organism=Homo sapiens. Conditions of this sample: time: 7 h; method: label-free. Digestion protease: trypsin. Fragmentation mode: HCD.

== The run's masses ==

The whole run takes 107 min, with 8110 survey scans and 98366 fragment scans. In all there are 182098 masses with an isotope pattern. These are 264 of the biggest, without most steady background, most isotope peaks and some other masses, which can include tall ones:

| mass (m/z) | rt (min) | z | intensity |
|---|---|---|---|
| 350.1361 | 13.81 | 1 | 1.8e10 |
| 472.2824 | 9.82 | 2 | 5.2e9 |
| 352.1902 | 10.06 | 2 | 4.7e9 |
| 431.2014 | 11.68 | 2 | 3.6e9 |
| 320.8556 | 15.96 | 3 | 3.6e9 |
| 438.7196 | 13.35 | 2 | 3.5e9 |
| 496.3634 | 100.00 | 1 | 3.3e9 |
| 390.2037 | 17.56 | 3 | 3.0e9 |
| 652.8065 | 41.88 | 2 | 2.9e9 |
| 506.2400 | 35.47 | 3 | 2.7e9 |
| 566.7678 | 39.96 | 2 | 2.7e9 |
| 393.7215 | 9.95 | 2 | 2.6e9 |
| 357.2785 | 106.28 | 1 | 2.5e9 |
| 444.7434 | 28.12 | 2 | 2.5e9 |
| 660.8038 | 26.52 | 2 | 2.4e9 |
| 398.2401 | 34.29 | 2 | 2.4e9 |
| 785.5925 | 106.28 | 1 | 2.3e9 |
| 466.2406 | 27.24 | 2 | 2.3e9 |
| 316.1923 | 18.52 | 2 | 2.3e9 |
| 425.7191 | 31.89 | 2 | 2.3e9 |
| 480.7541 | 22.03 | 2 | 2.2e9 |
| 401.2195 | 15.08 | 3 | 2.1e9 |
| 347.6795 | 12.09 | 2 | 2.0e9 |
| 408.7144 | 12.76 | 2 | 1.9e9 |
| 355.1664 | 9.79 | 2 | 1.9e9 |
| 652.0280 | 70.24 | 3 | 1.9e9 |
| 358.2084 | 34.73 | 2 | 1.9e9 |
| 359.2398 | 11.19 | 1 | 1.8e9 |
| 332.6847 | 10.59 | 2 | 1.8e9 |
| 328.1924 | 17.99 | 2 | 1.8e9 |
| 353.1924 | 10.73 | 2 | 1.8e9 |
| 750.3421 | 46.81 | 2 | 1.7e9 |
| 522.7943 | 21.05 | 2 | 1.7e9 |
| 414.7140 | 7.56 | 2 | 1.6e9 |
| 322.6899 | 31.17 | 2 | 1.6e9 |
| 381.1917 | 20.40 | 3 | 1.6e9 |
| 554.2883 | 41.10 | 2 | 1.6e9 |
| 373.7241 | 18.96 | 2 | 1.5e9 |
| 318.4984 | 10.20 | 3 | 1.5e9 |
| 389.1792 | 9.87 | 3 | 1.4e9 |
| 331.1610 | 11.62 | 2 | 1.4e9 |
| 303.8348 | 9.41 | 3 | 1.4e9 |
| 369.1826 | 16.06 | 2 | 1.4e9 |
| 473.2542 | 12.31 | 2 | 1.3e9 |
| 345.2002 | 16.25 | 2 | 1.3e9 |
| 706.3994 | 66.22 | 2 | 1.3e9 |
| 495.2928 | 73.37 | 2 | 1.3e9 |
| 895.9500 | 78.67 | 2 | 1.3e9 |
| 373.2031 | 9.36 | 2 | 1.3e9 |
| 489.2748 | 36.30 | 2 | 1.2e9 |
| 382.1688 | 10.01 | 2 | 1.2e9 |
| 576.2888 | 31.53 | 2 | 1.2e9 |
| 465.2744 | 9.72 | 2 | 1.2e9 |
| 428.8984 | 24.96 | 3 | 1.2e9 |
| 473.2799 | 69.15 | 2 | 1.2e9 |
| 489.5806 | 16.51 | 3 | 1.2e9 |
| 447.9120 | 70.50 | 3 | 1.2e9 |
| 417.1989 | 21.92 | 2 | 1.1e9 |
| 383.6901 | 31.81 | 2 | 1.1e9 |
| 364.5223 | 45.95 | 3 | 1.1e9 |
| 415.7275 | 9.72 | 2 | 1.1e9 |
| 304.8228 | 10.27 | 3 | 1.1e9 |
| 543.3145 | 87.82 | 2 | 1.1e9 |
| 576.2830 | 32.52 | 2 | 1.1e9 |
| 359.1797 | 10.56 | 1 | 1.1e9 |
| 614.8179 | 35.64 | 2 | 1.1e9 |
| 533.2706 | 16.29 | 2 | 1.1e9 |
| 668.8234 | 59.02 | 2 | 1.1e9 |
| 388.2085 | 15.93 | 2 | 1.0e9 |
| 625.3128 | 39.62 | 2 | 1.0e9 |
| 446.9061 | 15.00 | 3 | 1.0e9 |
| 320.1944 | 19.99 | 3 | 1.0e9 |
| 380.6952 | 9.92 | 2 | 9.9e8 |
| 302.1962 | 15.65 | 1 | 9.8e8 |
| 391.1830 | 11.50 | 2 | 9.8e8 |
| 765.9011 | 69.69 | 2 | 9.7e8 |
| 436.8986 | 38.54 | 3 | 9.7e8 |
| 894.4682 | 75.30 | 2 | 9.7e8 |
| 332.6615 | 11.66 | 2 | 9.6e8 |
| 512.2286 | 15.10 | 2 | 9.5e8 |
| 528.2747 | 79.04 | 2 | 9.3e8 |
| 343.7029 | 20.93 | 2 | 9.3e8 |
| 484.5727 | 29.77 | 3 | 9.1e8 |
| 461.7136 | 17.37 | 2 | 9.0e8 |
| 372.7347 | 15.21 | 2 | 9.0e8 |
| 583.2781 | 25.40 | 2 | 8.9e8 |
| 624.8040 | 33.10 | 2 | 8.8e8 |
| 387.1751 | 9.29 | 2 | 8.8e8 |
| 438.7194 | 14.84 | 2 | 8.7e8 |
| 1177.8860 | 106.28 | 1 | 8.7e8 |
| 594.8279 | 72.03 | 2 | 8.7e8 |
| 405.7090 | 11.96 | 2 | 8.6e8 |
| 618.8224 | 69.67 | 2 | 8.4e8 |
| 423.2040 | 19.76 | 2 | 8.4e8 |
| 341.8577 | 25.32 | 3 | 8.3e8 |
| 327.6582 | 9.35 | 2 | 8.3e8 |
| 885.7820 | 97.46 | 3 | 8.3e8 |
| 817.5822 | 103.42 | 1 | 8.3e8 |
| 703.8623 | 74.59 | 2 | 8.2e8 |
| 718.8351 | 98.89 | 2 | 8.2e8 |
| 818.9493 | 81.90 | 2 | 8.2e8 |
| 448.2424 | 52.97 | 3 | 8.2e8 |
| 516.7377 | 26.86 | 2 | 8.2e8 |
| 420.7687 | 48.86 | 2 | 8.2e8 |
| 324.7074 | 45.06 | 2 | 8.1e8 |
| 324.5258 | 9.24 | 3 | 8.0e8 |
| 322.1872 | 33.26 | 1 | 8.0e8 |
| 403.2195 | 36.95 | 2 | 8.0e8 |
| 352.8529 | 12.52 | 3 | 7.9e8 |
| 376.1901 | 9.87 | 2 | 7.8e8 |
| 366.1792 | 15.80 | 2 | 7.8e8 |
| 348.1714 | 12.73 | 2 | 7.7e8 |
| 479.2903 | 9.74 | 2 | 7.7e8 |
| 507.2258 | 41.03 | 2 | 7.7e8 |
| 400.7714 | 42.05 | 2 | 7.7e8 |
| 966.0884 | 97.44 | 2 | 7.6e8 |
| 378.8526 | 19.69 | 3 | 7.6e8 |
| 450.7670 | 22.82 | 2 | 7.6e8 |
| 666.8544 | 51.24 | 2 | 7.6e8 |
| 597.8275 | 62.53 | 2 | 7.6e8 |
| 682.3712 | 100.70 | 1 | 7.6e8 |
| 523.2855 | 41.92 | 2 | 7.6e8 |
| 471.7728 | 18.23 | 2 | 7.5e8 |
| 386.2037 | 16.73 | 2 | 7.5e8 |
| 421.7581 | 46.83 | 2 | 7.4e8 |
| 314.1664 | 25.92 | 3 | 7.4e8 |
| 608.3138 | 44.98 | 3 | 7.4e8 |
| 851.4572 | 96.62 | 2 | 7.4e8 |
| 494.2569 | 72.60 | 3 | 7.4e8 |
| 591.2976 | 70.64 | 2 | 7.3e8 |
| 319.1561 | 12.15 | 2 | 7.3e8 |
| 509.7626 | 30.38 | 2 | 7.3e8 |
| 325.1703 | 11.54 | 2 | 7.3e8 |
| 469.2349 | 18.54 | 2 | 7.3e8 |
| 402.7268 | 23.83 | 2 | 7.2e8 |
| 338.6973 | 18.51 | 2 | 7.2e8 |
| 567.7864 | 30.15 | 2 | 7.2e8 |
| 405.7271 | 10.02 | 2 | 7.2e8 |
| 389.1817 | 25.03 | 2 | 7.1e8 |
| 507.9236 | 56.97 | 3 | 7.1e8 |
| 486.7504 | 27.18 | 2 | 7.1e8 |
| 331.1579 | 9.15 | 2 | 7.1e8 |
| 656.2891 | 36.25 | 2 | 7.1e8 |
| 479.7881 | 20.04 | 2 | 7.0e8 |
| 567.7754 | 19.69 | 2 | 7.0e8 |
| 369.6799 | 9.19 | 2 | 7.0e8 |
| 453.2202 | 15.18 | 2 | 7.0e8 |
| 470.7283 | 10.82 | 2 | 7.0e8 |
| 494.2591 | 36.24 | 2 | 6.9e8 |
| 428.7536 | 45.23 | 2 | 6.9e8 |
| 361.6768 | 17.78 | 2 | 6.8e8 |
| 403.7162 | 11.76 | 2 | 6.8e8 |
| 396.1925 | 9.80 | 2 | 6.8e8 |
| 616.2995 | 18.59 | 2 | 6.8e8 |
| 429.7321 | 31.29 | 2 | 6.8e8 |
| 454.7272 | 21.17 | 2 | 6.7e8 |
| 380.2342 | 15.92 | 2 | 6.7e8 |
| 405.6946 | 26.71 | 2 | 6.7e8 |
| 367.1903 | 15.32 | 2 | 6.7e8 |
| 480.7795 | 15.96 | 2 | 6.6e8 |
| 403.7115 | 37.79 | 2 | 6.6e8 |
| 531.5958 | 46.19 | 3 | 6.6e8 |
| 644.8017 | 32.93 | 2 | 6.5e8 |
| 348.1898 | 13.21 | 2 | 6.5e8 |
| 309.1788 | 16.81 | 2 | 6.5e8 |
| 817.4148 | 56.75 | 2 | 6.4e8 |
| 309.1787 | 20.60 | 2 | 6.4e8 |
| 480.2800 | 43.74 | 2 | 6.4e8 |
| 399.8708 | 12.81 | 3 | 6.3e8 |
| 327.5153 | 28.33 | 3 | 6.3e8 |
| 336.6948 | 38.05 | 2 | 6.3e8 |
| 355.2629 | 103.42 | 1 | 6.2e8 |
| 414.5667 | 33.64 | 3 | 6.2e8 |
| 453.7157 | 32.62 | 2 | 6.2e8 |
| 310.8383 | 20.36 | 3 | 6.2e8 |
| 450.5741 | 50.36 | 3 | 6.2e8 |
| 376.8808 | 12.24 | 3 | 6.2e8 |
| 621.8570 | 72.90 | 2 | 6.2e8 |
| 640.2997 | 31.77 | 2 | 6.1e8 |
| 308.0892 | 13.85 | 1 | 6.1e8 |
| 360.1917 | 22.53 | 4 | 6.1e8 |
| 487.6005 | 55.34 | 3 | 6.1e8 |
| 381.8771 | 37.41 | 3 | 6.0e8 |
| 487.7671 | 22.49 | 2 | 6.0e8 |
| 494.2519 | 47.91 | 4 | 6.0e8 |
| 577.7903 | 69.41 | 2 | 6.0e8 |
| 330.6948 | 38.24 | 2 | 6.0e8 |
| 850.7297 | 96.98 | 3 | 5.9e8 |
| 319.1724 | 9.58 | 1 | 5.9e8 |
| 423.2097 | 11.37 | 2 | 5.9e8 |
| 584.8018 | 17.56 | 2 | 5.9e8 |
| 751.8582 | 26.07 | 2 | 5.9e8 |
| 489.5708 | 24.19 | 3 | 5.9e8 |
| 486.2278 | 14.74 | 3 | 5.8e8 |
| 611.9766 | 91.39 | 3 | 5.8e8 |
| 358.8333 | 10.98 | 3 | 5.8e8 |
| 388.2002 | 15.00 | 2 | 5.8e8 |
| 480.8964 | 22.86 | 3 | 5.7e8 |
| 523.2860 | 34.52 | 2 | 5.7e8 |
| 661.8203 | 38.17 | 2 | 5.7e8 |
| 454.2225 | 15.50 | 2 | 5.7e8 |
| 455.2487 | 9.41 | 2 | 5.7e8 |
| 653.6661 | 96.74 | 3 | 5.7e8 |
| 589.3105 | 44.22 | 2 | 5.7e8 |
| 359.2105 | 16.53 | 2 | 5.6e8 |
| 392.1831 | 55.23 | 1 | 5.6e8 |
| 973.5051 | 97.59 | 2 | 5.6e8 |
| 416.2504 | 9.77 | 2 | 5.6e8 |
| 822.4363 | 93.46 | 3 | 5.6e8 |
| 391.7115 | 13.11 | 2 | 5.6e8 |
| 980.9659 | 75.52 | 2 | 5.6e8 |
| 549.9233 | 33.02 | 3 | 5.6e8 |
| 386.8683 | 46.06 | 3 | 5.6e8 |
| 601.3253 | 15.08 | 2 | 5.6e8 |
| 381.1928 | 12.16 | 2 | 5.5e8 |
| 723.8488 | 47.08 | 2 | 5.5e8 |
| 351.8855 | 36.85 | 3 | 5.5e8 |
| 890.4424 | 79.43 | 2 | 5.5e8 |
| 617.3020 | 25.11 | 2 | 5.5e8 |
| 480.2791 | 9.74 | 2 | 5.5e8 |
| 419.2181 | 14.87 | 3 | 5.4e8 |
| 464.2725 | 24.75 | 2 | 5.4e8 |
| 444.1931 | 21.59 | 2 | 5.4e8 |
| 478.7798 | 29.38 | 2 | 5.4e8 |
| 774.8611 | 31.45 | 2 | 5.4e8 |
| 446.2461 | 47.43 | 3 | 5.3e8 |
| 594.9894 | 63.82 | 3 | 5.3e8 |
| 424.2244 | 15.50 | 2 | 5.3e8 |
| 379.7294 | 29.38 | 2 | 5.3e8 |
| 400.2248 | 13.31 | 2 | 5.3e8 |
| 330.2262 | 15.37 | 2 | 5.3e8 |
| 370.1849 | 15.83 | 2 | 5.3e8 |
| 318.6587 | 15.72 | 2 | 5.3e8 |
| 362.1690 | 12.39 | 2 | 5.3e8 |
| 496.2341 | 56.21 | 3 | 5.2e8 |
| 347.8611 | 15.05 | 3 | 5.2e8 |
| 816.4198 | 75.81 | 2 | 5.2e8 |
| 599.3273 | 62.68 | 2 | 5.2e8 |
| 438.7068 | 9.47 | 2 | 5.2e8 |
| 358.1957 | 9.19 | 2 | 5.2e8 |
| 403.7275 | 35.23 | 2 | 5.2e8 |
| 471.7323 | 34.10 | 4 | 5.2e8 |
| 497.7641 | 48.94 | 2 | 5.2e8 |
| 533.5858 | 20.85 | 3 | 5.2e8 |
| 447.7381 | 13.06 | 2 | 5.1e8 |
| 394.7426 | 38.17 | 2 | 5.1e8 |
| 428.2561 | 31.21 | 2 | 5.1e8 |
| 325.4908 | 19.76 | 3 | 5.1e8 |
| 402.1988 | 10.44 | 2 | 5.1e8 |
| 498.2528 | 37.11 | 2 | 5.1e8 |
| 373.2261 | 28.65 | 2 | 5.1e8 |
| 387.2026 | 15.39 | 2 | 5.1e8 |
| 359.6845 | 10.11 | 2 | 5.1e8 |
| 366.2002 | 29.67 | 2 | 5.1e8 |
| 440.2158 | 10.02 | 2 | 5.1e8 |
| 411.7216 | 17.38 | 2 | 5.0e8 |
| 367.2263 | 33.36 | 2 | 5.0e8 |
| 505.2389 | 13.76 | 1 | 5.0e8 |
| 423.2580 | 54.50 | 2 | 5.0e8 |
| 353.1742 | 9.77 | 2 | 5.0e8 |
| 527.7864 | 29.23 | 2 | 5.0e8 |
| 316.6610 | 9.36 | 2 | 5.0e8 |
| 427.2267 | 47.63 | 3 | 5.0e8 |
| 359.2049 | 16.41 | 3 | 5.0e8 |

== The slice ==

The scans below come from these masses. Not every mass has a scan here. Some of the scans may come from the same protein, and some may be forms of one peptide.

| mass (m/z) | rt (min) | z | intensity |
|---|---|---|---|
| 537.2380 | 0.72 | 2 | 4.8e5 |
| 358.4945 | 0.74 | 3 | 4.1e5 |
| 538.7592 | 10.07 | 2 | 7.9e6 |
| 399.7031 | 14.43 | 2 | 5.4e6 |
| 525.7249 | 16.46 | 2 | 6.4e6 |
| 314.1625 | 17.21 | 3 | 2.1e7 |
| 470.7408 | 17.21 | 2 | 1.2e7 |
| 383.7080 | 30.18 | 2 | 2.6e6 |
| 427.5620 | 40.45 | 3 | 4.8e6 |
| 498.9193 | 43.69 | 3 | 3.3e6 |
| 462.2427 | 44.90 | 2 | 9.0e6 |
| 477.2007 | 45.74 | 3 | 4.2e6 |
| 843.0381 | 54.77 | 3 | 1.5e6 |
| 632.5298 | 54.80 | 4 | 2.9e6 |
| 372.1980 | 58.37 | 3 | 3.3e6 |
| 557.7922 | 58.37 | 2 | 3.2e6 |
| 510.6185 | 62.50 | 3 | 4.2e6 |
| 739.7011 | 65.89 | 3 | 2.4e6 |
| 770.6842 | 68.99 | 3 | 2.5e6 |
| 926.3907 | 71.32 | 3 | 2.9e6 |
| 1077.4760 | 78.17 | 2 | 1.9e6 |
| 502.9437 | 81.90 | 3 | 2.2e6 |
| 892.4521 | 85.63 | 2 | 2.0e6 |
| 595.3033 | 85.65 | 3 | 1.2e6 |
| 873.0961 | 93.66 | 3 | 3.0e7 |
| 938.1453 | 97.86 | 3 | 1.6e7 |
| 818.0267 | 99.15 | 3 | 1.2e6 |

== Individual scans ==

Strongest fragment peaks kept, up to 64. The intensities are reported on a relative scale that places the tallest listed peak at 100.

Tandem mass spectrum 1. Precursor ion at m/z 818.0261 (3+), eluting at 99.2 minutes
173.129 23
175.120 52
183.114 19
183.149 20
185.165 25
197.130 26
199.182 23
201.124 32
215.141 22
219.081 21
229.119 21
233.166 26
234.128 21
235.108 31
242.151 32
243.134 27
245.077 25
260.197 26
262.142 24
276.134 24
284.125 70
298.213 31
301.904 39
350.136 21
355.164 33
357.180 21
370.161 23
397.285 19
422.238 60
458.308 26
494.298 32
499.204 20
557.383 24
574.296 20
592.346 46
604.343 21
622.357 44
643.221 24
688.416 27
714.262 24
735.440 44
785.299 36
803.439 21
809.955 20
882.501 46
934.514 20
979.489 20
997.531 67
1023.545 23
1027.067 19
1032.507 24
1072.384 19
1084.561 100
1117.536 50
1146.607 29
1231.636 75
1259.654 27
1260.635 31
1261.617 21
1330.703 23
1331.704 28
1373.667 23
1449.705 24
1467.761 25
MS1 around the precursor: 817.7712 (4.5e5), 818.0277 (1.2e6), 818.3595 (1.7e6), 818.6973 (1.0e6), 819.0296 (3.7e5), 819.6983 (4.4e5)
Interpretation: EDDPGEAASMSMFSDFLQSFLK
Reliability: near certain
From: Nuclear pore complex protein Nup107 (NUP107, P57740)
What each peak is:
  260.197 y_2
  494.298 y_4
  622.357 y_5
  735.440 y_6
  882.501 y_7
  997.531 y_8
  1084.561 y_9
  1231.636 y_10
  1449.705 y_12
  245.077 b_2
  643.221 b_6
  714.262 b_7
  785.299 b_8
  604.343 y_5-H2O
  1072.384 b_11-H2O
  284.125 internal-PGE
  350.136 internal-FSD
  355.164 internal-PGEA

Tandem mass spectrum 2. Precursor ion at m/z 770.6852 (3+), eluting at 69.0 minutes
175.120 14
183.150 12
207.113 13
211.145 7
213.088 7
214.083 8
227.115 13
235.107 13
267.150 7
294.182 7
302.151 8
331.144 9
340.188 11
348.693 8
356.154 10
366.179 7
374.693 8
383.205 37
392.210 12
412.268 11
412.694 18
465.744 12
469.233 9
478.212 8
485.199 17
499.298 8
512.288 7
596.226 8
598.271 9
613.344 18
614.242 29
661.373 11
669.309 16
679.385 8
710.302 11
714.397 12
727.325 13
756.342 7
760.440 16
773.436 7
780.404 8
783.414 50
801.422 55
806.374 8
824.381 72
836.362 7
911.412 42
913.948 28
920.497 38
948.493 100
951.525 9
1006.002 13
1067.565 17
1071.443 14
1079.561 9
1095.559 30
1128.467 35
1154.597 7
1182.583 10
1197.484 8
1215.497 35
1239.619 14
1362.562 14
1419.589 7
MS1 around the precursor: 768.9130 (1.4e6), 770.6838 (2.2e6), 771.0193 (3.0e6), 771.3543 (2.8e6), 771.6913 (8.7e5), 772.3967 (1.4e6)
Interpretation: RALASNTSFFSGC(+57.02)SPIEEEAH
Reliability: near certain
From: Chromosome-associated kinesin KIF4A (KIF4A, O95239) (or a close relative)
What each peak is:
  227.115 y_2
  356.154 y_3
  485.199 y_4
  614.242 y_5
  727.325 y_6
  824.381 y_7
  412.694 y_7^2
  911.412 y_8
  1071.443 y_9
  1128.467 y_10
  1215.497 y_11
  1362.562 y_12
  412.268 b_4
  499.298 b_5
  613.344 b_6
  714.397 b_7
  801.422 b_8
  948.493 b_9
  1095.559 b_10
  1182.583 b_11
  1239.619 b_12
  596.226 y_5-H2O
  806.374 y_7-H2O
  1197.484 y_11-H2O
  348.693 b_7-H2O^2
  783.414 b_8-H2O
  392.210 b_8-H2O^2
  465.744 b_9-H2O^2
  920.497 a_9
  1067.565 a_10
  1154.597 a_11
  183.150 internal-PI-CO
  207.113 internal-SF-CO
  211.145 internal-PI
  235.107 internal-SF
  340.188 internal-PIE
  469.233 internal-PIEE
  598.271 internal-PIEEE
  669.309 internal-PIEEEA

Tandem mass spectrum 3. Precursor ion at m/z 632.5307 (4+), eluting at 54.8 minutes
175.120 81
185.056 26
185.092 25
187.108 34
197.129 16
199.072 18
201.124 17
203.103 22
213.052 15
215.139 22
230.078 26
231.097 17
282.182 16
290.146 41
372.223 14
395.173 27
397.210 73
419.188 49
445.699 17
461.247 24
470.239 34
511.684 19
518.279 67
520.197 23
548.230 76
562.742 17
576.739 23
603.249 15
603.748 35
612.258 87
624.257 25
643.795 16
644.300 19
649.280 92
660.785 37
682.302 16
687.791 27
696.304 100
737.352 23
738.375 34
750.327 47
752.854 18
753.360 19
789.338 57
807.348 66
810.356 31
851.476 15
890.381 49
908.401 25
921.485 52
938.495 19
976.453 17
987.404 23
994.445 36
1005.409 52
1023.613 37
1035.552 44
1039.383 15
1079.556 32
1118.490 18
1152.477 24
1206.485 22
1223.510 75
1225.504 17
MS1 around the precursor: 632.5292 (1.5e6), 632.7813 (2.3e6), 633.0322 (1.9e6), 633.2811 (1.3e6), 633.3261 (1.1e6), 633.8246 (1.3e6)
Interpretation: DNGEFSHHDLAPALDTGTTEEDR
Reliability: near certain
From: Nuclear pore complex protein Nup107 (NUP107, P57740)
What each peak is:
  175.120 y_1
  290.146 y_2
  419.188 y_3
  548.230 y_4
  649.280 y_5
  750.327 y_6
  807.348 y_7
  908.401 y_8
  230.078 b_2
  1039.383 b_9
  520.197 b_9^2
  1152.477 b_10
  576.739 b_10^2
  1223.510 b_11
  612.258 b_11^2
  660.785 b_12^2
  696.304 b_13^2
  752.854 b_14^2
  810.356 b_15^2
  789.338 y_7-H2O
  395.173 y_7-H2O^2
  890.381 y_8-H2O
  445.699 y_8-H2O^2
  1005.409 y_9-H2O
  1118.490 y_10-H2O
  643.795 y_12-H2O^2
  213.052 b_2-NH3
  511.684 b_9-NH3^2
  1206.485 b_11-NH3
  603.249 b_11-H2O^2
  603.748 b_11-NH3^2
  687.791 b_13-NH3^2
  185.092 internal-TT-H2O
  203.103 internal-TT
  231.097 internal-TE
  282.182 internal-LAP
  397.210 internal-DLAP
  644.300 y_12-H2O^2 iso1
  753.360 b_14^2 iso1

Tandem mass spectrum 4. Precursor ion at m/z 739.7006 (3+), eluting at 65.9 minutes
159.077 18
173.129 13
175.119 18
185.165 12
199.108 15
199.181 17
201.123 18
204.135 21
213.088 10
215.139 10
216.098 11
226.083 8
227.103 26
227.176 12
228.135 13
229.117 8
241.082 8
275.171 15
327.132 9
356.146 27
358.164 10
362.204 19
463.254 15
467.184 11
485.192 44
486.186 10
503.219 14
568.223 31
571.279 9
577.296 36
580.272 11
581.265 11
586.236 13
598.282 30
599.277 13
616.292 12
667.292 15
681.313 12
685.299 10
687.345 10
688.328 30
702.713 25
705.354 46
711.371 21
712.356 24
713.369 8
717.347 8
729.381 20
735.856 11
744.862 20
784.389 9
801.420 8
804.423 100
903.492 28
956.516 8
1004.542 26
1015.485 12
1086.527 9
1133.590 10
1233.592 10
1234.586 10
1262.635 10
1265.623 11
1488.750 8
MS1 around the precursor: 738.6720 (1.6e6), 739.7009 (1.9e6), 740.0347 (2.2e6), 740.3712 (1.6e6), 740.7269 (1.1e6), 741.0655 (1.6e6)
Interpretation: SAENTILPEEETVVQNTSAGK
Reliability: near certain
From: Kinesin-like protein KIF14 (KIF14, Q15058)
What each peak is:
  204.135 y_2
  275.171 y_3
  362.204 y_4
  463.254 y_5
  577.296 y_6
  705.354 y_7
  804.423 y_8
  903.492 y_9
  1004.542 y_10
  1133.590 y_11
  1262.635 y_12
  744.862 y_14^2
  159.077 b_2
  616.292 b_6
  729.381 b_7
  687.345 y_7-H2O
  688.328 y_7-NH3
  735.856 y_14-H2O^2
  486.186 b_5-NH3
  598.282 b_6-H2O
  599.277 b_6-NH3
  711.371 b_7-H2O
  712.356 b_7-NH3
  173.129 internal-TV-CO
  199.108 internal-PE-CO
  199.181 internal-IL-CO
  201.123 internal-TV
  215.139 internal-TI
  216.098 internal-NT
  227.103 internal-PE
  227.176 internal-IL
  228.135 internal-VQ
  356.146 internal-PEE
  485.192 internal-PEEE
  586.236 internal-PEEET

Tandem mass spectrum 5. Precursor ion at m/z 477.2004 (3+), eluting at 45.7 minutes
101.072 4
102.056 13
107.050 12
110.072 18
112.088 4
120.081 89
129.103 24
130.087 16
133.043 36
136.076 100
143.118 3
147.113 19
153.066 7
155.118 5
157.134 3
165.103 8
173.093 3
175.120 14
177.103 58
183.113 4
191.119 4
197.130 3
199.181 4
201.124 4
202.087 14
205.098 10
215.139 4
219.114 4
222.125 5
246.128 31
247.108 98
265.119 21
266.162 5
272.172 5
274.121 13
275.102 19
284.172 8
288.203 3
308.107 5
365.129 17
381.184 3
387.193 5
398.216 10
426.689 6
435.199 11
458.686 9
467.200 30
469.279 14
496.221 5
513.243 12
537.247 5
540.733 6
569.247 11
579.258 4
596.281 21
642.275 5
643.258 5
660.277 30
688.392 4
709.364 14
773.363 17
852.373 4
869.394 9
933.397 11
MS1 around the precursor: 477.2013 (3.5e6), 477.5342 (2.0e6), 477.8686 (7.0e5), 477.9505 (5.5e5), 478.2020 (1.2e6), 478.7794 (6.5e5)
Interpretation: EYGFC(+57.02)IM(+15.99)DNHK
Reliability: near certain
From: DNA topoisomerase 1 (TOP1, P11387)
What each peak is:
  147.113 y_1
  284.172 y_2
  398.216 y_3
  513.243 y_4
  660.277 y_5
  773.363 y_6
  933.397 y_7
  467.200 y_7^2
  540.733 y_8^2
  569.247 y_9^2
  129.103 y_1-H2O
  130.087 y_1-NH3
  266.162 y_2-H2O
  496.221 y_4-NH3
  596.281 y_5-CH4SO
  643.258 y_5-NH3
  709.364 y_6-CH4SO
  869.394 y_7-CH4SO
  435.199 y_7-CH4SO^2
  458.686 y_7-NH3^2
  537.247 y_9-CH4SO^2
  275.102 b_2-H2O
  102.056 a_1
  265.119 a_2
  177.103 internal-GF-CO
  205.098 internal-GF
  246.128 internal-C(+57.02)I-CO
  274.121 internal-C(+57.02)I
  308.107 internal-FC(+57.02)
  365.129 internal-GFC(+57.02)
  110.072 imm H
  120.081 imm F
  133.043 imm C(cam)
  136.076 imm Y

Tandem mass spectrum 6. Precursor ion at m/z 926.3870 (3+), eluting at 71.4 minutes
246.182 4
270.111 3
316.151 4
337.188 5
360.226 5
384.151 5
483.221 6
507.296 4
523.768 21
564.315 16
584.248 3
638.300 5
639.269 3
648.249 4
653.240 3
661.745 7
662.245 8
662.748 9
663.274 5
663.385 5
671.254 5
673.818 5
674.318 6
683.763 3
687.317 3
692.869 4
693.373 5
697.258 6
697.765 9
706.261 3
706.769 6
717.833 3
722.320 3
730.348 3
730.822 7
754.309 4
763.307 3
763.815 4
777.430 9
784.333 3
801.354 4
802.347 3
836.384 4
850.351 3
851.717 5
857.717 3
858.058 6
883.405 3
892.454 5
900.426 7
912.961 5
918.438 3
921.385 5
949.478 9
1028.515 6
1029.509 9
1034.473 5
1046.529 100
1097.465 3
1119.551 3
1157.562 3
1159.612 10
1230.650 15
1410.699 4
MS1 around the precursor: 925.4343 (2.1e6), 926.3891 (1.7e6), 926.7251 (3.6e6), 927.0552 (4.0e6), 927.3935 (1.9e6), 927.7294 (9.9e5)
Interpretation: none found

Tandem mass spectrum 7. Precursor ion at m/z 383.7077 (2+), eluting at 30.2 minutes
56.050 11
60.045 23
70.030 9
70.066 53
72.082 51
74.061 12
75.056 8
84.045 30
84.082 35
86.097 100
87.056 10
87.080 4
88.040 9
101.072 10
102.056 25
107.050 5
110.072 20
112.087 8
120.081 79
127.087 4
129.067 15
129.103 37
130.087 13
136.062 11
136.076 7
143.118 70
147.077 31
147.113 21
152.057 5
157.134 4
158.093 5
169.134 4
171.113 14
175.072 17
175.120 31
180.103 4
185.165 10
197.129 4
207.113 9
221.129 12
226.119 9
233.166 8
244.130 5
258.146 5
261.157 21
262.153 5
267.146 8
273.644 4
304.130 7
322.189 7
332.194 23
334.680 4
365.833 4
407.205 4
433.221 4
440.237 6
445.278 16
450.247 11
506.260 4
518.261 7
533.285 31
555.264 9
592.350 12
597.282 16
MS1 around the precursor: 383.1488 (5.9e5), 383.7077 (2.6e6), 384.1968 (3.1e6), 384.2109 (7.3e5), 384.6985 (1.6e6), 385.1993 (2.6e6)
Interpretation: SSFLANK
Reliability: near certain
From: Kinesin-like protein KIF14 (KIF14, Q15058)
What each peak is:
  147.113 y_1
  261.157 y_2
  332.194 y_3
  445.278 y_4
  592.350 y_5
  175.072 b_2
  506.260 b_5
  129.103 y_1-H2O
  130.087 y_1-NH3
  244.130 y_2-NH3
  304.130 b_3-H2O
  60.045 a_1
  147.077 a_2
  84.082 imm K-NH3
  86.097 imm L/I
  87.056 imm N
  120.081 imm F

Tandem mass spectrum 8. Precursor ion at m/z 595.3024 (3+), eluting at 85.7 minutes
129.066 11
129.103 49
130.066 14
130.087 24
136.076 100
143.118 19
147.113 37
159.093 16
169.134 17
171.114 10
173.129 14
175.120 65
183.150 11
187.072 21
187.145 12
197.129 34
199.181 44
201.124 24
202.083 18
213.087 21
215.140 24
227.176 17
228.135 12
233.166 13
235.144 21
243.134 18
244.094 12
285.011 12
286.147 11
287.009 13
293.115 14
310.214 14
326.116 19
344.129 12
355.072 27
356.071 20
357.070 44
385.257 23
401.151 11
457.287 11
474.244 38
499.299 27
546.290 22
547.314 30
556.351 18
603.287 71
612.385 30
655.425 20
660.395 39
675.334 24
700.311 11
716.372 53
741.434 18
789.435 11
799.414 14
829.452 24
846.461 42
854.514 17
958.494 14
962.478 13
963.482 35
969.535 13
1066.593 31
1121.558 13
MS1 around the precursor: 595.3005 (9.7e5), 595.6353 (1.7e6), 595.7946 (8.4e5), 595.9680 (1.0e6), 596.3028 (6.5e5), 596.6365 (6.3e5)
Interpretation: ENFNNVPDLELNPIR
Reliability: near certain
From: Calcineurin B homologous protein 3 (TESC, Q96BS2)
What each peak is:
  175.120 y_1
  385.257 y_3
  499.299 y_4
  612.385 y_5
  741.434 y_6
  854.514 y_7
  969.535 y_8
  1066.593 y_9
  244.094 b_2
  700.311 b_6-H2O

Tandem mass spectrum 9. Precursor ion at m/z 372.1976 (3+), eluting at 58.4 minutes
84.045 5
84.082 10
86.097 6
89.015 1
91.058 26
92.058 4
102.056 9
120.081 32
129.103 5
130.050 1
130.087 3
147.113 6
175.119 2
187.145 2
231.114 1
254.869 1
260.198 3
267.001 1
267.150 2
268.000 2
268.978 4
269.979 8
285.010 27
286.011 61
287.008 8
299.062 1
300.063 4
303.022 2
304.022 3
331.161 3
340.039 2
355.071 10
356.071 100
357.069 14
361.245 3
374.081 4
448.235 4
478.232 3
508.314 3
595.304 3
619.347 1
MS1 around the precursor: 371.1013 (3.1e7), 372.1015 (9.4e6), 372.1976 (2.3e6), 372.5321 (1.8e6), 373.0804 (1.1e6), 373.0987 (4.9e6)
Interpretation: KSDFEFTLK
Reliability: near certain
From: Chromosome-associated kinesin KIF4A (KIF4A, O95239) (or a close relative)
What each peak is:
  147.113 y_1
  260.198 y_2
  361.245 y_3
  508.314 y_4
  331.161 b_3
  478.232 b_4
  129.103 y_1-H2O
  130.087 y_1-NH3
  619.347 y_5-H2O
  84.045 imm E-H2O
  84.082 imm K-NH3
  86.097 imm L/I
  102.056 imm E
  120.081 imm F

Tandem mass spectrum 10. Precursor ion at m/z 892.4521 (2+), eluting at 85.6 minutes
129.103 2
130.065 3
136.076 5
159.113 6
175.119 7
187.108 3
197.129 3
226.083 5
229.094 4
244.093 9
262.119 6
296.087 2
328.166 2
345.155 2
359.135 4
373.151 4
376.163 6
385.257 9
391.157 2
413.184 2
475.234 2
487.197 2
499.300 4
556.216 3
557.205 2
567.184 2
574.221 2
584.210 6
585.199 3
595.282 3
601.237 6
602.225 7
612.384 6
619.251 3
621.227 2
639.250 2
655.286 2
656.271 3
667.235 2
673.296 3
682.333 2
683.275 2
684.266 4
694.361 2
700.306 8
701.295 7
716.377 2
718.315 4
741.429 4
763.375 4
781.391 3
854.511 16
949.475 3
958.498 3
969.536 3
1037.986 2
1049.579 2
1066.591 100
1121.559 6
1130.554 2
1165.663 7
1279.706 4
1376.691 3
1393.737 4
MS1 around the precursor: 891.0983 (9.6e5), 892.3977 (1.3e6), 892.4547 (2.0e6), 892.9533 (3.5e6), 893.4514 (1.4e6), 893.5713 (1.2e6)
Same neutral mass as scan 8, at another charge and at about the same time. Shared peaks include scan 8's y_1, y_3, y_4, y_5, y_6, y_7, y_8 and y_9.
Interpretation: ENFNNVPDLELNPIR
Reliability: near certain
From: Calcineurin B homologous protein 3 (TESC, Q96BS2)
What each peak is:
  175.119 y_1
  385.257 y_3
  499.300 y_4
  612.384 y_5
  741.429 y_6
  854.511 y_7
  969.536 y_8
  1066.591 y_9
  1165.663 y_10
  1279.706 y_11
  1393.737 y_12
  244.093 b_2
  391.157 b_3
  619.251 b_5
  718.315 b_6
  1049.579 y_9-NH3
  226.083 b_2-H2O
  373.151 b_3-H2O
  487.197 b_4-H2O
  601.237 b_5-H2O
  602.225 b_5-NH3
  700.306 b_6-H2O
  701.295 b_6-NH3
  197.129 internal-VP
  229.094 internal-NN
  262.119 internal-NF
  376.163 internal-NFN
  475.234 internal-FNNV

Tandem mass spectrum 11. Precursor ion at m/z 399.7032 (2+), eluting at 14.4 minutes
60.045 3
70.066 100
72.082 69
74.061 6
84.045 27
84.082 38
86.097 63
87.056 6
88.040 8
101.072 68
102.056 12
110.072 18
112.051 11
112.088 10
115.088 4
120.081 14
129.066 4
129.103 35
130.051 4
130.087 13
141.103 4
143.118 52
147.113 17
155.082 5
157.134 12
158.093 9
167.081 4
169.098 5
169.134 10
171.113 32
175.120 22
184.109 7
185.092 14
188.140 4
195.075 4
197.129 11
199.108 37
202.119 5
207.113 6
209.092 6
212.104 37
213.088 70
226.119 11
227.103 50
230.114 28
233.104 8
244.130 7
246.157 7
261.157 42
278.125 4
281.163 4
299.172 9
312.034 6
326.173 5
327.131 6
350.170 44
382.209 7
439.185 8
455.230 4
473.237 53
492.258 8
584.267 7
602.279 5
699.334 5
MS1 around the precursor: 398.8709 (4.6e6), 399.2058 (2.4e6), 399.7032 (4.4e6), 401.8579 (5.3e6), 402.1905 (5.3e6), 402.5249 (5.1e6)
Interpretation: VPEPDNK
Reliability: near certain
From: DNA topoisomerase 1 (TOP1, P11387)
What each peak is:
  147.113 y_1
  261.157 y_2
  473.237 y_4
  602.279 y_5
  699.334 y_6
  350.170 y_6^2
  197.129 b_2
  326.173 b_3
  129.103 y_1-H2O
  130.087 y_1-NH3
  244.130 y_2-NH3
  455.230 y_4-H2O
  584.267 y_5-H2O
  169.134 a_2
  327.131 internal-PDN
  439.185 internal-PEPD
  70.066 imm P
  72.082 imm V
  84.045 imm E-H2O
  84.082 imm K-NH3
  87.056 imm N
  88.040 imm D
  102.056 imm E

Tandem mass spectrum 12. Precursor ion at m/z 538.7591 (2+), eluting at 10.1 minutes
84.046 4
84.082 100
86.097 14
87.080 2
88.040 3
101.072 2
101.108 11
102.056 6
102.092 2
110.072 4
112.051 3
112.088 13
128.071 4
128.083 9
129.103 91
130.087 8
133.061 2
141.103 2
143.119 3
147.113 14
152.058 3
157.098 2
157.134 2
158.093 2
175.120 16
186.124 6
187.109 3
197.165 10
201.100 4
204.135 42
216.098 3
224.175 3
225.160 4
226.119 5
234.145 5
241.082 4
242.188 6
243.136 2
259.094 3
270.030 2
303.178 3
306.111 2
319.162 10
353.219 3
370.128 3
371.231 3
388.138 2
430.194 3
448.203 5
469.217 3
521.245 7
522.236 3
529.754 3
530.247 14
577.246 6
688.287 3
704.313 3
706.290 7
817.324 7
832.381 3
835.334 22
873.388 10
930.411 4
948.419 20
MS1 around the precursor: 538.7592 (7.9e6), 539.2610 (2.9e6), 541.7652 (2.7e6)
Interpretation: KLEEEEDGK
Reliability: near certain
From: DNA topoisomerase 1 (TOP1, P11387)
What each peak is:
  147.113 y_1
  204.135 y_2
  319.162 y_3
  448.203 y_4
  577.246 y_5
  706.290 y_6
  835.334 y_7
  948.419 y_8
  242.188 b_2
  371.231 b_3
  873.388 b_7
  930.411 b_8
  129.103 y_1-H2O
  130.087 y_1-NH3
  186.124 y_2-H2O
  187.109 y_2-NH3
  430.194 y_4-H2O
  688.287 y_6-H2O
  817.324 y_7-H2O
  224.175 b_2-H2O
  225.160 b_2-NH3
  353.219 b_3-H2O
  101.108 a_1
  529.754 prec-H2O^2
  530.247 prec-NH3^2
  370.128 internal-EEE-H2O
  388.138 internal-EEE
  84.046 imm E-H2O
  84.082 imm K-NH3
  86.097 imm L/I
  88.040 imm D
  102.056 imm E

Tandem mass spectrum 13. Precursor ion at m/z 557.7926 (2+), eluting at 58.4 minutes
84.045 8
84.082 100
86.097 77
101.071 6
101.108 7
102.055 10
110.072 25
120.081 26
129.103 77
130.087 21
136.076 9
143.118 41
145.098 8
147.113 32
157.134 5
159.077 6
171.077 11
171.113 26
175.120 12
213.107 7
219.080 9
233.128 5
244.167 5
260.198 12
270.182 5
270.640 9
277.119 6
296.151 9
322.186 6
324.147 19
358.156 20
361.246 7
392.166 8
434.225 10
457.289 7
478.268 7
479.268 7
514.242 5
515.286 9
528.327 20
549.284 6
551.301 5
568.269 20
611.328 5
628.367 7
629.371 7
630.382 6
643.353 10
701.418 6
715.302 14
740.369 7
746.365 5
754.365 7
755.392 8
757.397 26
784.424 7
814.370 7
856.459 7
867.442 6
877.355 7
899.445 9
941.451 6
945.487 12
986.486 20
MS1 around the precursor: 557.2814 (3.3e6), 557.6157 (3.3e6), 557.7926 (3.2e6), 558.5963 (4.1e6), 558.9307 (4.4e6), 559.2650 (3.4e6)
The same neutral mass as scan 9, at another charge and at about the same time. The peaks in common include that scan's y_1, y_2 and y_3.
Interpretation: KSDFEFTLK
Reliability: near certain
From: Chromosome-associated kinesin KIF4A (KIF4A, O95239) (or a close relative)
What each peak is:
  147.113 y_1
  260.198 y_2
  361.246 y_3
  784.424 y_6
  899.445 y_7
  986.486 y_8
  129.103 y_1-H2O
  130.087 y_1-NH3
  101.108 a_1
  549.284 prec-NH3^2
  84.045 imm E-H2O
  84.082 imm K-NH3
  86.097 imm L/I
  102.055 imm E
  120.081 imm F
Further peaks fit a co-eluting peptide: HWPFM(+15.99)VVNDAGRPK, 3+, precursor 557.28. Ions: y_2 244.167, b_2 324.147, y_4 457.289, y_5 528.327, b_4 568.269, y_6 643.353, b_5 715.302, y_7 757.397, b_6 814.370

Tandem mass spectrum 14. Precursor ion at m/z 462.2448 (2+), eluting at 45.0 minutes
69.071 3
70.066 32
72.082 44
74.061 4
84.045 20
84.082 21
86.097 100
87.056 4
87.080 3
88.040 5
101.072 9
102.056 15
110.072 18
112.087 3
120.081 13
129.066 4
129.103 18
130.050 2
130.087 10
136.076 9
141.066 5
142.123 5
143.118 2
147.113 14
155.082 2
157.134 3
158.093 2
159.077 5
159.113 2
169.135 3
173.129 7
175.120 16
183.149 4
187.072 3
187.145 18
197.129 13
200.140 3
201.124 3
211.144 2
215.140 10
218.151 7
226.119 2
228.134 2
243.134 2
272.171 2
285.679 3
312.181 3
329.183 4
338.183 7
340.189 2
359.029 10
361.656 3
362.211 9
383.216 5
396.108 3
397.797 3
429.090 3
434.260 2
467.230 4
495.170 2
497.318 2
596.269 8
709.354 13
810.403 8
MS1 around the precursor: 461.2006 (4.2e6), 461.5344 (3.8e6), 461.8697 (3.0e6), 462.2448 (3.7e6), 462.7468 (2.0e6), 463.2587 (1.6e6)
Interpretation: ITLEEYR
Reliability: near certain
From: Calcineurin B homologous protein 3 (TESC, Q96BS2)
What each peak is:
  175.120 y_1
  338.183 y_2
  467.230 y_3
  596.269 y_4
  709.354 y_5
  810.403 y_6
  215.140 b_2
  158.093 y_1-NH3
  197.129 b_2-H2O
  187.145 a_2
  74.061 imm T
  84.045 imm E-H2O
  86.097 imm L/I
  102.056 imm E
  112.087 imm R-NH3
  136.076 imm Y

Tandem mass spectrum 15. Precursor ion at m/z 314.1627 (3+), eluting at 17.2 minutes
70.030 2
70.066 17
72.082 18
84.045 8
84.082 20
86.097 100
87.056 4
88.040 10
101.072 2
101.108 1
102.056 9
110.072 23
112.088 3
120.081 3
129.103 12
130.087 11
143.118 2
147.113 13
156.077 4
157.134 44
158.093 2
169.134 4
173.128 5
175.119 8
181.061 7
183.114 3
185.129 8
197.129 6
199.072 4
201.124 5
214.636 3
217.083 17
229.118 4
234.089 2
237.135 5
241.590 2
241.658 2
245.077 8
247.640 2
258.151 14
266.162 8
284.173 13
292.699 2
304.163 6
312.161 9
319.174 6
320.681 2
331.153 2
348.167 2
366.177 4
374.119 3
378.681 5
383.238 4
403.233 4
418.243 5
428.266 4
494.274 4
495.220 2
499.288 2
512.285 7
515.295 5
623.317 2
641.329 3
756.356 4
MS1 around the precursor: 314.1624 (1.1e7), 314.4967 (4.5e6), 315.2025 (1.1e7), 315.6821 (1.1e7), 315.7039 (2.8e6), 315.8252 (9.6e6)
Interpretation: ALDEEVHK
Reliability: near certain
From: Glutamine--fructose-6-phosphate aminotransferase [isomerizing] 1 (GFPT1, Q06210)
What each peak is:
  147.113 y_1
  284.173 y_2
  383.238 y_3
  512.285 y_4
  641.329 y_5
  756.356 y_6
  378.681 y_6^2
  185.129 b_2
  129.103 y_1-H2O
  130.087 y_1-NH3
  266.162 y_2-H2O
  494.274 y_4-H2O
  247.640 y_4-H2O^2
  623.317 y_5-H2O
  312.161 y_5-H2O^2
  157.134 a_2
  201.124 internal-LD-CO
  217.083 internal-DE-CO
  229.118 internal-LD
  237.135 internal-VH
  245.077 internal-DE
  348.167 internal-EVH-H2O
  366.177 internal-EVH
  374.119 internal-DEE
  495.220 internal-EEVH
  72.082 imm V
  84.045 imm E-H2O
  84.082 imm K-NH3
  86.097 imm L/I
  88.040 imm D
  101.108 imm K
  102.056 imm E
  110.072 imm H

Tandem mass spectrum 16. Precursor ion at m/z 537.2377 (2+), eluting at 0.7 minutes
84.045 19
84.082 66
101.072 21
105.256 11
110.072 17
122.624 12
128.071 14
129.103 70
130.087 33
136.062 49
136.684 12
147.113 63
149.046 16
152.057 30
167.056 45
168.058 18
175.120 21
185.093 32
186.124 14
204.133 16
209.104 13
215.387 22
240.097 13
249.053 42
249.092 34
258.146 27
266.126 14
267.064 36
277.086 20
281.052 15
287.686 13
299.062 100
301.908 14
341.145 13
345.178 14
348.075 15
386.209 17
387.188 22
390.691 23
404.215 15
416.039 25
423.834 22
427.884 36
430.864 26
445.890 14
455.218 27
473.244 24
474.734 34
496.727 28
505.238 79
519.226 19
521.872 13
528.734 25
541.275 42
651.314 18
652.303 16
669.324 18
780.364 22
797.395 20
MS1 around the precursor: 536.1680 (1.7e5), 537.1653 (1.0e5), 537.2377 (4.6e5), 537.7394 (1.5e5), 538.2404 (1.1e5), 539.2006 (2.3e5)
Interpretation: M(+15.99)EQQHQEK
Reliability: near certain
From: Chromosome-associated kinesin KIF4A (KIF4A, O95239) (or a close relative)
What each peak is:
  147.113 y_1
  404.215 y_3
  541.275 y_4
  797.395 y_6
  277.086 b_2
  129.103 y_1-H2O
  130.087 y_1-NH3
  258.146 y_2-H2O
  386.209 y_3-H2O
  387.188 y_3-NH3
  652.303 y_5-NH3
  780.364 y_6-NH3
  341.145 b_3-CH4SO
  249.092 a_2
  505.238 prec-CH4SO^2
  84.045 imm E-H2O
  84.082 imm K-NH3
  101.072 imm Q
  110.072 imm H

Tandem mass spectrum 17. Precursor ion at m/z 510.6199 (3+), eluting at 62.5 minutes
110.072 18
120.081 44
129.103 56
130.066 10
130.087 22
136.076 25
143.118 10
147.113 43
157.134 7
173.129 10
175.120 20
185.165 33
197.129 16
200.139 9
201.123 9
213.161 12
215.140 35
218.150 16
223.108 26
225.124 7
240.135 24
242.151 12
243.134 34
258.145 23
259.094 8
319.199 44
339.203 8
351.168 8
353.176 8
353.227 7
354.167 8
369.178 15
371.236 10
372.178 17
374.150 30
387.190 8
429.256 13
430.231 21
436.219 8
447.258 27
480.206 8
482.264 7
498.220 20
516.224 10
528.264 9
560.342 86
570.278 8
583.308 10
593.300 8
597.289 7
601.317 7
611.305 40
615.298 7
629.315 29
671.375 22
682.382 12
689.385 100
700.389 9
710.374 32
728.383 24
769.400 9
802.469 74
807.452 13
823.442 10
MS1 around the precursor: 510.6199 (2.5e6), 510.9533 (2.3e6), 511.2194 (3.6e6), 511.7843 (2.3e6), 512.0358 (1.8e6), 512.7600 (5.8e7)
Interpretation: EKEELVLELQTAK
Reliability: near certain
From: Chromosome-associated kinesin KIF4A (KIF4A, O95239)
What each peak is:
  147.113 y_1
  218.150 y_2
  319.199 y_3
  447.258 y_4
  560.342 y_5
  689.385 y_6
  802.469 y_7
  258.145 b_2
  387.190 b_3
  629.315 b_5
  728.383 b_6
  129.103 y_1-H2O
  130.087 y_1-NH3
  200.139 y_2-H2O
  201.123 y_2-NH3
  430.231 y_4-NH3
  671.375 y_6-H2O
  240.135 b_2-H2O
  369.178 b_3-H2O
  498.220 b_4-H2O
  611.305 b_5-H2O
  710.374 b_6-H2O
  601.317 a_5
  700.389 a_6
  185.165 internal-LV-CO
  213.161 internal-LV
  215.140 internal-EL-CO
  225.124 internal-EL-H2O
  242.151 internal-LQ
  243.134 internal-EL
  259.094 internal-EE
  354.167 internal-EEL-H2O
  372.178 internal-EEL

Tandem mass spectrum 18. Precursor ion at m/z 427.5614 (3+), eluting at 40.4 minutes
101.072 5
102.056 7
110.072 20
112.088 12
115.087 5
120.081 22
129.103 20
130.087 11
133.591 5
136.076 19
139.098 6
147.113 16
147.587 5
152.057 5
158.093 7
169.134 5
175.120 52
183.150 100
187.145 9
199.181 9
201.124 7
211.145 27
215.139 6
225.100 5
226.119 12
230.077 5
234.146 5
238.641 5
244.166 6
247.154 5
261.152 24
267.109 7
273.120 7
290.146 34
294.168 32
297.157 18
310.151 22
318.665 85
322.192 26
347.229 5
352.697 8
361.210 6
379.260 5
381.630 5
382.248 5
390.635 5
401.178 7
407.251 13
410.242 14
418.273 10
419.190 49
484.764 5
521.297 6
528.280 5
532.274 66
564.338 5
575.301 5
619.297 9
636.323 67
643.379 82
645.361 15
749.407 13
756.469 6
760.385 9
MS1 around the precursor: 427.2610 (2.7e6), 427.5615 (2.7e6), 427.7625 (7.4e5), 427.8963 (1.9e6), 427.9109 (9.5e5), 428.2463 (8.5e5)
Interpretation: RHLNDLLEDR
Reliability: near certain
From: Chromosome-associated kinesin KIF4A (KIF4A, O95239) (or a close relative)
What each peak is:
  175.120 y_1
  290.146 y_2
  419.190 y_3
  532.274 y_4
  645.361 y_5
  760.385 y_6
  294.168 b_2
  147.587 b_2^2
  407.251 b_3
  521.297 b_4
  261.152 b_4^2
  636.323 b_5
  318.665 b_5^2
  749.407 b_6
  158.093 y_1-NH3
  273.120 y_2-NH3
  401.178 y_3-H2O
  619.297 b_5-NH3
  310.151 b_5-NH3^2
  379.260 a_3
  230.077 internal-ND
  102.056 imm E
  110.072 imm H
  112.088 imm R-NH3

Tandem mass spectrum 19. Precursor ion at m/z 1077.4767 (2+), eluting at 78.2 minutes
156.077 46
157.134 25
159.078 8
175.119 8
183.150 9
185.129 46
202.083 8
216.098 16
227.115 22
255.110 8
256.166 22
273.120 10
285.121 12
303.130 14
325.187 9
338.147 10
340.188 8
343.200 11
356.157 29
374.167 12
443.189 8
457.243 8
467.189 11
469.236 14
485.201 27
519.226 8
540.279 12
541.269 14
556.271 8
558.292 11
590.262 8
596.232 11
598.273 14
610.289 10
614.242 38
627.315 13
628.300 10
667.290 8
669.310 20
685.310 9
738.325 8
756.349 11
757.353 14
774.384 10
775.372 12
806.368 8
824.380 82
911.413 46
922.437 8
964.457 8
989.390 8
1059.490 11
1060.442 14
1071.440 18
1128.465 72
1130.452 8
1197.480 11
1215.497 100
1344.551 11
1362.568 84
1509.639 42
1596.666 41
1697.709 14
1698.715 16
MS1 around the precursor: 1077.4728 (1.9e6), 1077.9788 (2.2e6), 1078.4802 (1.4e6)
Compared with scan 2, this peptide measures about 156.09 Da lighter. Recurring here: that scan's y_4, y_5, y_7, y_8, y_9, y_10, y_11 and y_12. Moved by the same mass: that scan's b_4 to 256.166 (b_3 here), b_5 to 343.200 (b_4 here), b_6 to 457.243 (b_5 here), b_7 to 558.292 (b_6 here).
Interpretation: ALASNTSFFSGC(+57.02)SPIEEEAH
Reliability: near certain
From: Chromosome-associated kinesin KIF4A (KIF4A, O95239) (or a close relative)
What each peak is:
  156.077 y_1
  227.115 y_2
  356.157 y_3
  485.201 y_4
  614.242 y_5
  824.380 y_7
  911.413 y_8
  1071.440 y_9
  1128.465 y_10
  1215.497 y_11
  1362.568 y_12
  1509.639 y_13
  1596.666 y_14
  1697.709 y_15
  185.129 b_2
  256.166 b_3
  343.200 b_4
  457.243 b_5
  558.292 b_6
  338.147 y_3-H2O
  467.189 y_4-H2O
  596.232 y_5-H2O
  806.368 y_7-H2O
  1197.480 y_11-H2O
  1344.551 y_12-H2O
  325.187 b_4-H2O
  540.279 b_6-H2O
  541.269 b_6-NH3
  627.315 b_7-H2O
  628.300 b_7-NH3
  774.384 b_8-H2O
  775.372 b_8-NH3
  922.437 b_9-NH3
  157.134 a_2
  159.078 internal-AS
  202.083 internal-SN
  216.098 internal-NT
  255.110 internal-ASN-H2O
  273.120 internal-ASN
  285.121 internal-SNT-H2O
  303.130 internal-SNT
  340.188 internal-PIE
  374.167 internal-ASNT
  598.273 internal-PIEEE
  669.310 internal-PIEEEA
  1698.715 y_15 iso1

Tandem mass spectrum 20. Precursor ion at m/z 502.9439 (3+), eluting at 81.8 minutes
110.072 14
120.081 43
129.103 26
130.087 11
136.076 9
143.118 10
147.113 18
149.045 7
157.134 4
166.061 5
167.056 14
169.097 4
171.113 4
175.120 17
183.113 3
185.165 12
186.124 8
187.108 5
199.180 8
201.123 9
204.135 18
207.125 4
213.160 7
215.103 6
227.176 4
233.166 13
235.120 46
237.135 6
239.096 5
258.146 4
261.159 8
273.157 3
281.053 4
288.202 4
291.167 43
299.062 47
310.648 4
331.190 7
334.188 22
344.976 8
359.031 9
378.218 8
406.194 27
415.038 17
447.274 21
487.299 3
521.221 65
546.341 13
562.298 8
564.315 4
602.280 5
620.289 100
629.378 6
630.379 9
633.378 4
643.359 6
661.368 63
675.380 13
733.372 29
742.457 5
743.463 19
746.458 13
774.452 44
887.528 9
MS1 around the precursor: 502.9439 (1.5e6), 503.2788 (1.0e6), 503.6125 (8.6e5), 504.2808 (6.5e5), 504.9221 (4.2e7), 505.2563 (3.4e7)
Interpretation: PHVLVDLLVDDSGK
Reliability: near certain
From: Interferon gamma receptor 1 (IFNGR1, P15260)
What each peak is:
  147.113 y_1
  204.135 y_2
  291.167 y_3
  406.194 y_4
  521.221 y_5
  620.289 y_6
  310.648 y_6^2
  733.372 y_7
  235.120 b_2
  334.188 b_3
  447.274 b_4
  546.341 b_5
  661.368 b_6
  331.190 b_6^2
  774.452 b_7
  887.528 b_8
  129.103 y_1-H2O
  130.087 y_1-NH3
  186.124 y_2-H2O
  187.108 y_2-NH3
  273.157 y_3-H2O
  602.280 y_6-H2O
  643.359 b_6-H2O
  207.125 a_2
  746.458 a_7
  185.165 internal-VL-CO
  199.180 internal-LL-CO
  213.160 internal-VL
  215.103 internal-VD
  227.176 internal-LL
  237.135 internal-HV
  110.072 imm H

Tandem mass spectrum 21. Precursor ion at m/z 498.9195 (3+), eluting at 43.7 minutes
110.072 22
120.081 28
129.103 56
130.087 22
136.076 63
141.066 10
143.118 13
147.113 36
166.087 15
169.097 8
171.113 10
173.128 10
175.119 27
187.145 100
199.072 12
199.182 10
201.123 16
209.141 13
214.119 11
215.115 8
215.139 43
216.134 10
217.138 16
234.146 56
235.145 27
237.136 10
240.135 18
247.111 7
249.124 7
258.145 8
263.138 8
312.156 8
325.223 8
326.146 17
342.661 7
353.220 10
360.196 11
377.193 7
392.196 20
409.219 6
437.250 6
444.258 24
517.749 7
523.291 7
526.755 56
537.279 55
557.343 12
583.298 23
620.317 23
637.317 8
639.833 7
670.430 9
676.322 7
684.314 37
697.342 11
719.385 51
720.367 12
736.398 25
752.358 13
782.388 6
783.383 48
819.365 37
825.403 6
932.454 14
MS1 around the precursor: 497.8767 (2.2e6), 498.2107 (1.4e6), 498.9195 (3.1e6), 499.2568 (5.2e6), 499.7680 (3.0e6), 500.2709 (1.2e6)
Interpretation: ESLIGYRPTEDSK
Reliability: near certain
From: Interferon gamma receptor 1 (IFNGR1, P15260)
What each peak is:
  147.113 y_1
  234.146 y_2
  676.322 y_6
  526.755 y_9^2
  583.298 y_10^2
  129.103 y_1-H2O
  130.087 y_1-NH3
  216.134 y_2-H2O
  166.087 y_3-H2O^2
  517.749 y_9-H2O^2
  199.072 b_2-H2O
  312.156 b_3-H2O
  377.193 internal-GYR
  136.076 imm Y

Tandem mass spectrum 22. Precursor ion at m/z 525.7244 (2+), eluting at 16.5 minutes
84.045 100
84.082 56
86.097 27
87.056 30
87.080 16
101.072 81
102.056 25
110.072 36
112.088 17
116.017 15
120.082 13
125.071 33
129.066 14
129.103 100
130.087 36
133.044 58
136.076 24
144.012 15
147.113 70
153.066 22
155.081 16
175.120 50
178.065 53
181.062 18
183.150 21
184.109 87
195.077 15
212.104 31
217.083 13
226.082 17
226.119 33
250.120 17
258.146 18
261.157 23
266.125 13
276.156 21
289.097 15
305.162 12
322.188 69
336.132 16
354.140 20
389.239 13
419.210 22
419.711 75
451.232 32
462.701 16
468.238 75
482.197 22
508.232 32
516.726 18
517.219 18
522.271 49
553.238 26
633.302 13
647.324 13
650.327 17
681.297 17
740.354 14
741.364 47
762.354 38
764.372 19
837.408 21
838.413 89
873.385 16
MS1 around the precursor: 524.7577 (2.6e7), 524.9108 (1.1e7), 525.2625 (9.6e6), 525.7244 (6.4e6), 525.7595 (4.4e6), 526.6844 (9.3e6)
Interpretation: C(+57.02)QDEELEK
Reliability: near certain
From: Chromosome-associated kinesin KIF4A (KIF4A, O95239) (or a close relative)
What each peak is:
  147.113 y_1
  276.156 y_2
  389.239 y_3
  647.324 y_5
  762.354 y_6
  289.097 b_2
  129.103 y_1-H2O
  130.087 y_1-NH3
  258.146 y_2-H2O
  873.385 y_7-NH3
  133.044 a_1
  516.726 prec-H2O^2
  84.045 imm E-H2O
  84.082 imm K-NH3
  86.097 imm L/I
  101.072 imm Q
  102.056 imm E

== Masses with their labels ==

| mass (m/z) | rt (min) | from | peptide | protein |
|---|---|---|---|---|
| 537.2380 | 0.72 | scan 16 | M(+15.99)EQQHQEK | KIF4A (or a close relative) |
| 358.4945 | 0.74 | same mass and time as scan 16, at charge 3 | M(+15.99)EQQHQEK | KIF4A (or a close relative) |
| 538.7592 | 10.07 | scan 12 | KLEEEEDGK | TOP1 |
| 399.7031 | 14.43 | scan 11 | VPEPDNK | TOP1 |
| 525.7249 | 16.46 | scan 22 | C(+57.02)QDEELEK | KIF4A (or a close relative) |
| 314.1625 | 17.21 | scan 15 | ALDEEVHK | GFPT1 |
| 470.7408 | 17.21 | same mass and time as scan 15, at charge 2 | ALDEEVHK | GFPT1 |
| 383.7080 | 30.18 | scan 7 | SSFLANK | KIF14 |
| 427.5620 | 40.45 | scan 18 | RHLNDLLEDR | KIF4A (or a close relative) |
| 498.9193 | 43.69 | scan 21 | ESLIGYRPTEDSK | IFNGR1 |
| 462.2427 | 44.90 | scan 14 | ITLEEYR | TESC |
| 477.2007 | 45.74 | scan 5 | EYGFC(+57.02)IM(+15.99)DNHK | TOP1 |
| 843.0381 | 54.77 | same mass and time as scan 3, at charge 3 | DNGEFSHHDLAPALDTGTTEEDR | NUP107 |
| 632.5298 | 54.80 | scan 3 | DNGEFSHHDLAPALDTGTTEEDR | NUP107 |
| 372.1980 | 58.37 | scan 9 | KSDFEFTLK | KIF4A (or a close relative) |
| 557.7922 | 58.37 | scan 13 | KSDFEFTLK | KIF4A (or a close relative) |
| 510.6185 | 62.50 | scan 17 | EKEELVLELQTAK | KIF4A |
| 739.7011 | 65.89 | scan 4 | SAENTILPEEETVVQNTSAGK | KIF14 |
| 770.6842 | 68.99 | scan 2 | RALASNTSFFSGC(+57.02)SPIEEEAH | KIF4A (or a close relative) |
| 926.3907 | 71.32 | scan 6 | unknown | - |
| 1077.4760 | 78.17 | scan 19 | ALASNTSFFSGC(+57.02)SPIEEEAH | KIF4A (or a close relative) |
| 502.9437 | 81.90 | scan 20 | PHVLVDLLVDDSGK | IFNGR1 |
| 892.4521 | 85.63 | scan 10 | ENFNNVPDLELNPIR | TESC |
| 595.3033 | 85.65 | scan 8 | ENFNNVPDLELNPIR | TESC |
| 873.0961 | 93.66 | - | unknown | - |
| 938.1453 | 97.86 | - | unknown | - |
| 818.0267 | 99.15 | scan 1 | EDDPGEAASMSMFSDFLQSFLK | NUP107 |

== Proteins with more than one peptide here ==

- Scans 1 and 3: 2 peptides of Nuclear pore complex protein Nup107 (NUP107, P57740). These scans cover residues 143-164 and 647-669 of its 925 residues.
- Scans 2, 9, 13, 16, 17, 18, 19 and 22: 7 peptides of Chromosome-associated kinesin KIF4A (KIF4A, O95239). These scans cover residues 129-137, 574-586, 762-771, 923-930, 965-972 and 1212-1232 of its 1232 residues. 6 of the peptides could also come from a close relative.
- Scans 4 and 7: 2 peptides of Kinesin-like protein KIF14 (KIF14, Q15058). These scans cover residues 319-325 and 329-349 of its 1648 residues.
- Scans 5, 11 and 12: 3 peptides of DNA topoisomerase 1 (TOP1, P11387). These scans cover residues 164-172, 185-191 and 337-347 of its 765 residues.
- Scans 8, 10 and 14: 2 peptides of Calcineurin B homologous protein 3 (TESC, Q96BS2). These scans cover residues 45-59 and 130-136 of its 214 residues.
- Scans 20 and 21: 2 peptides of Interferon gamma receptor 1 (IFNGR1, P15260). These scans cover residues 460-486 of its 489 residues.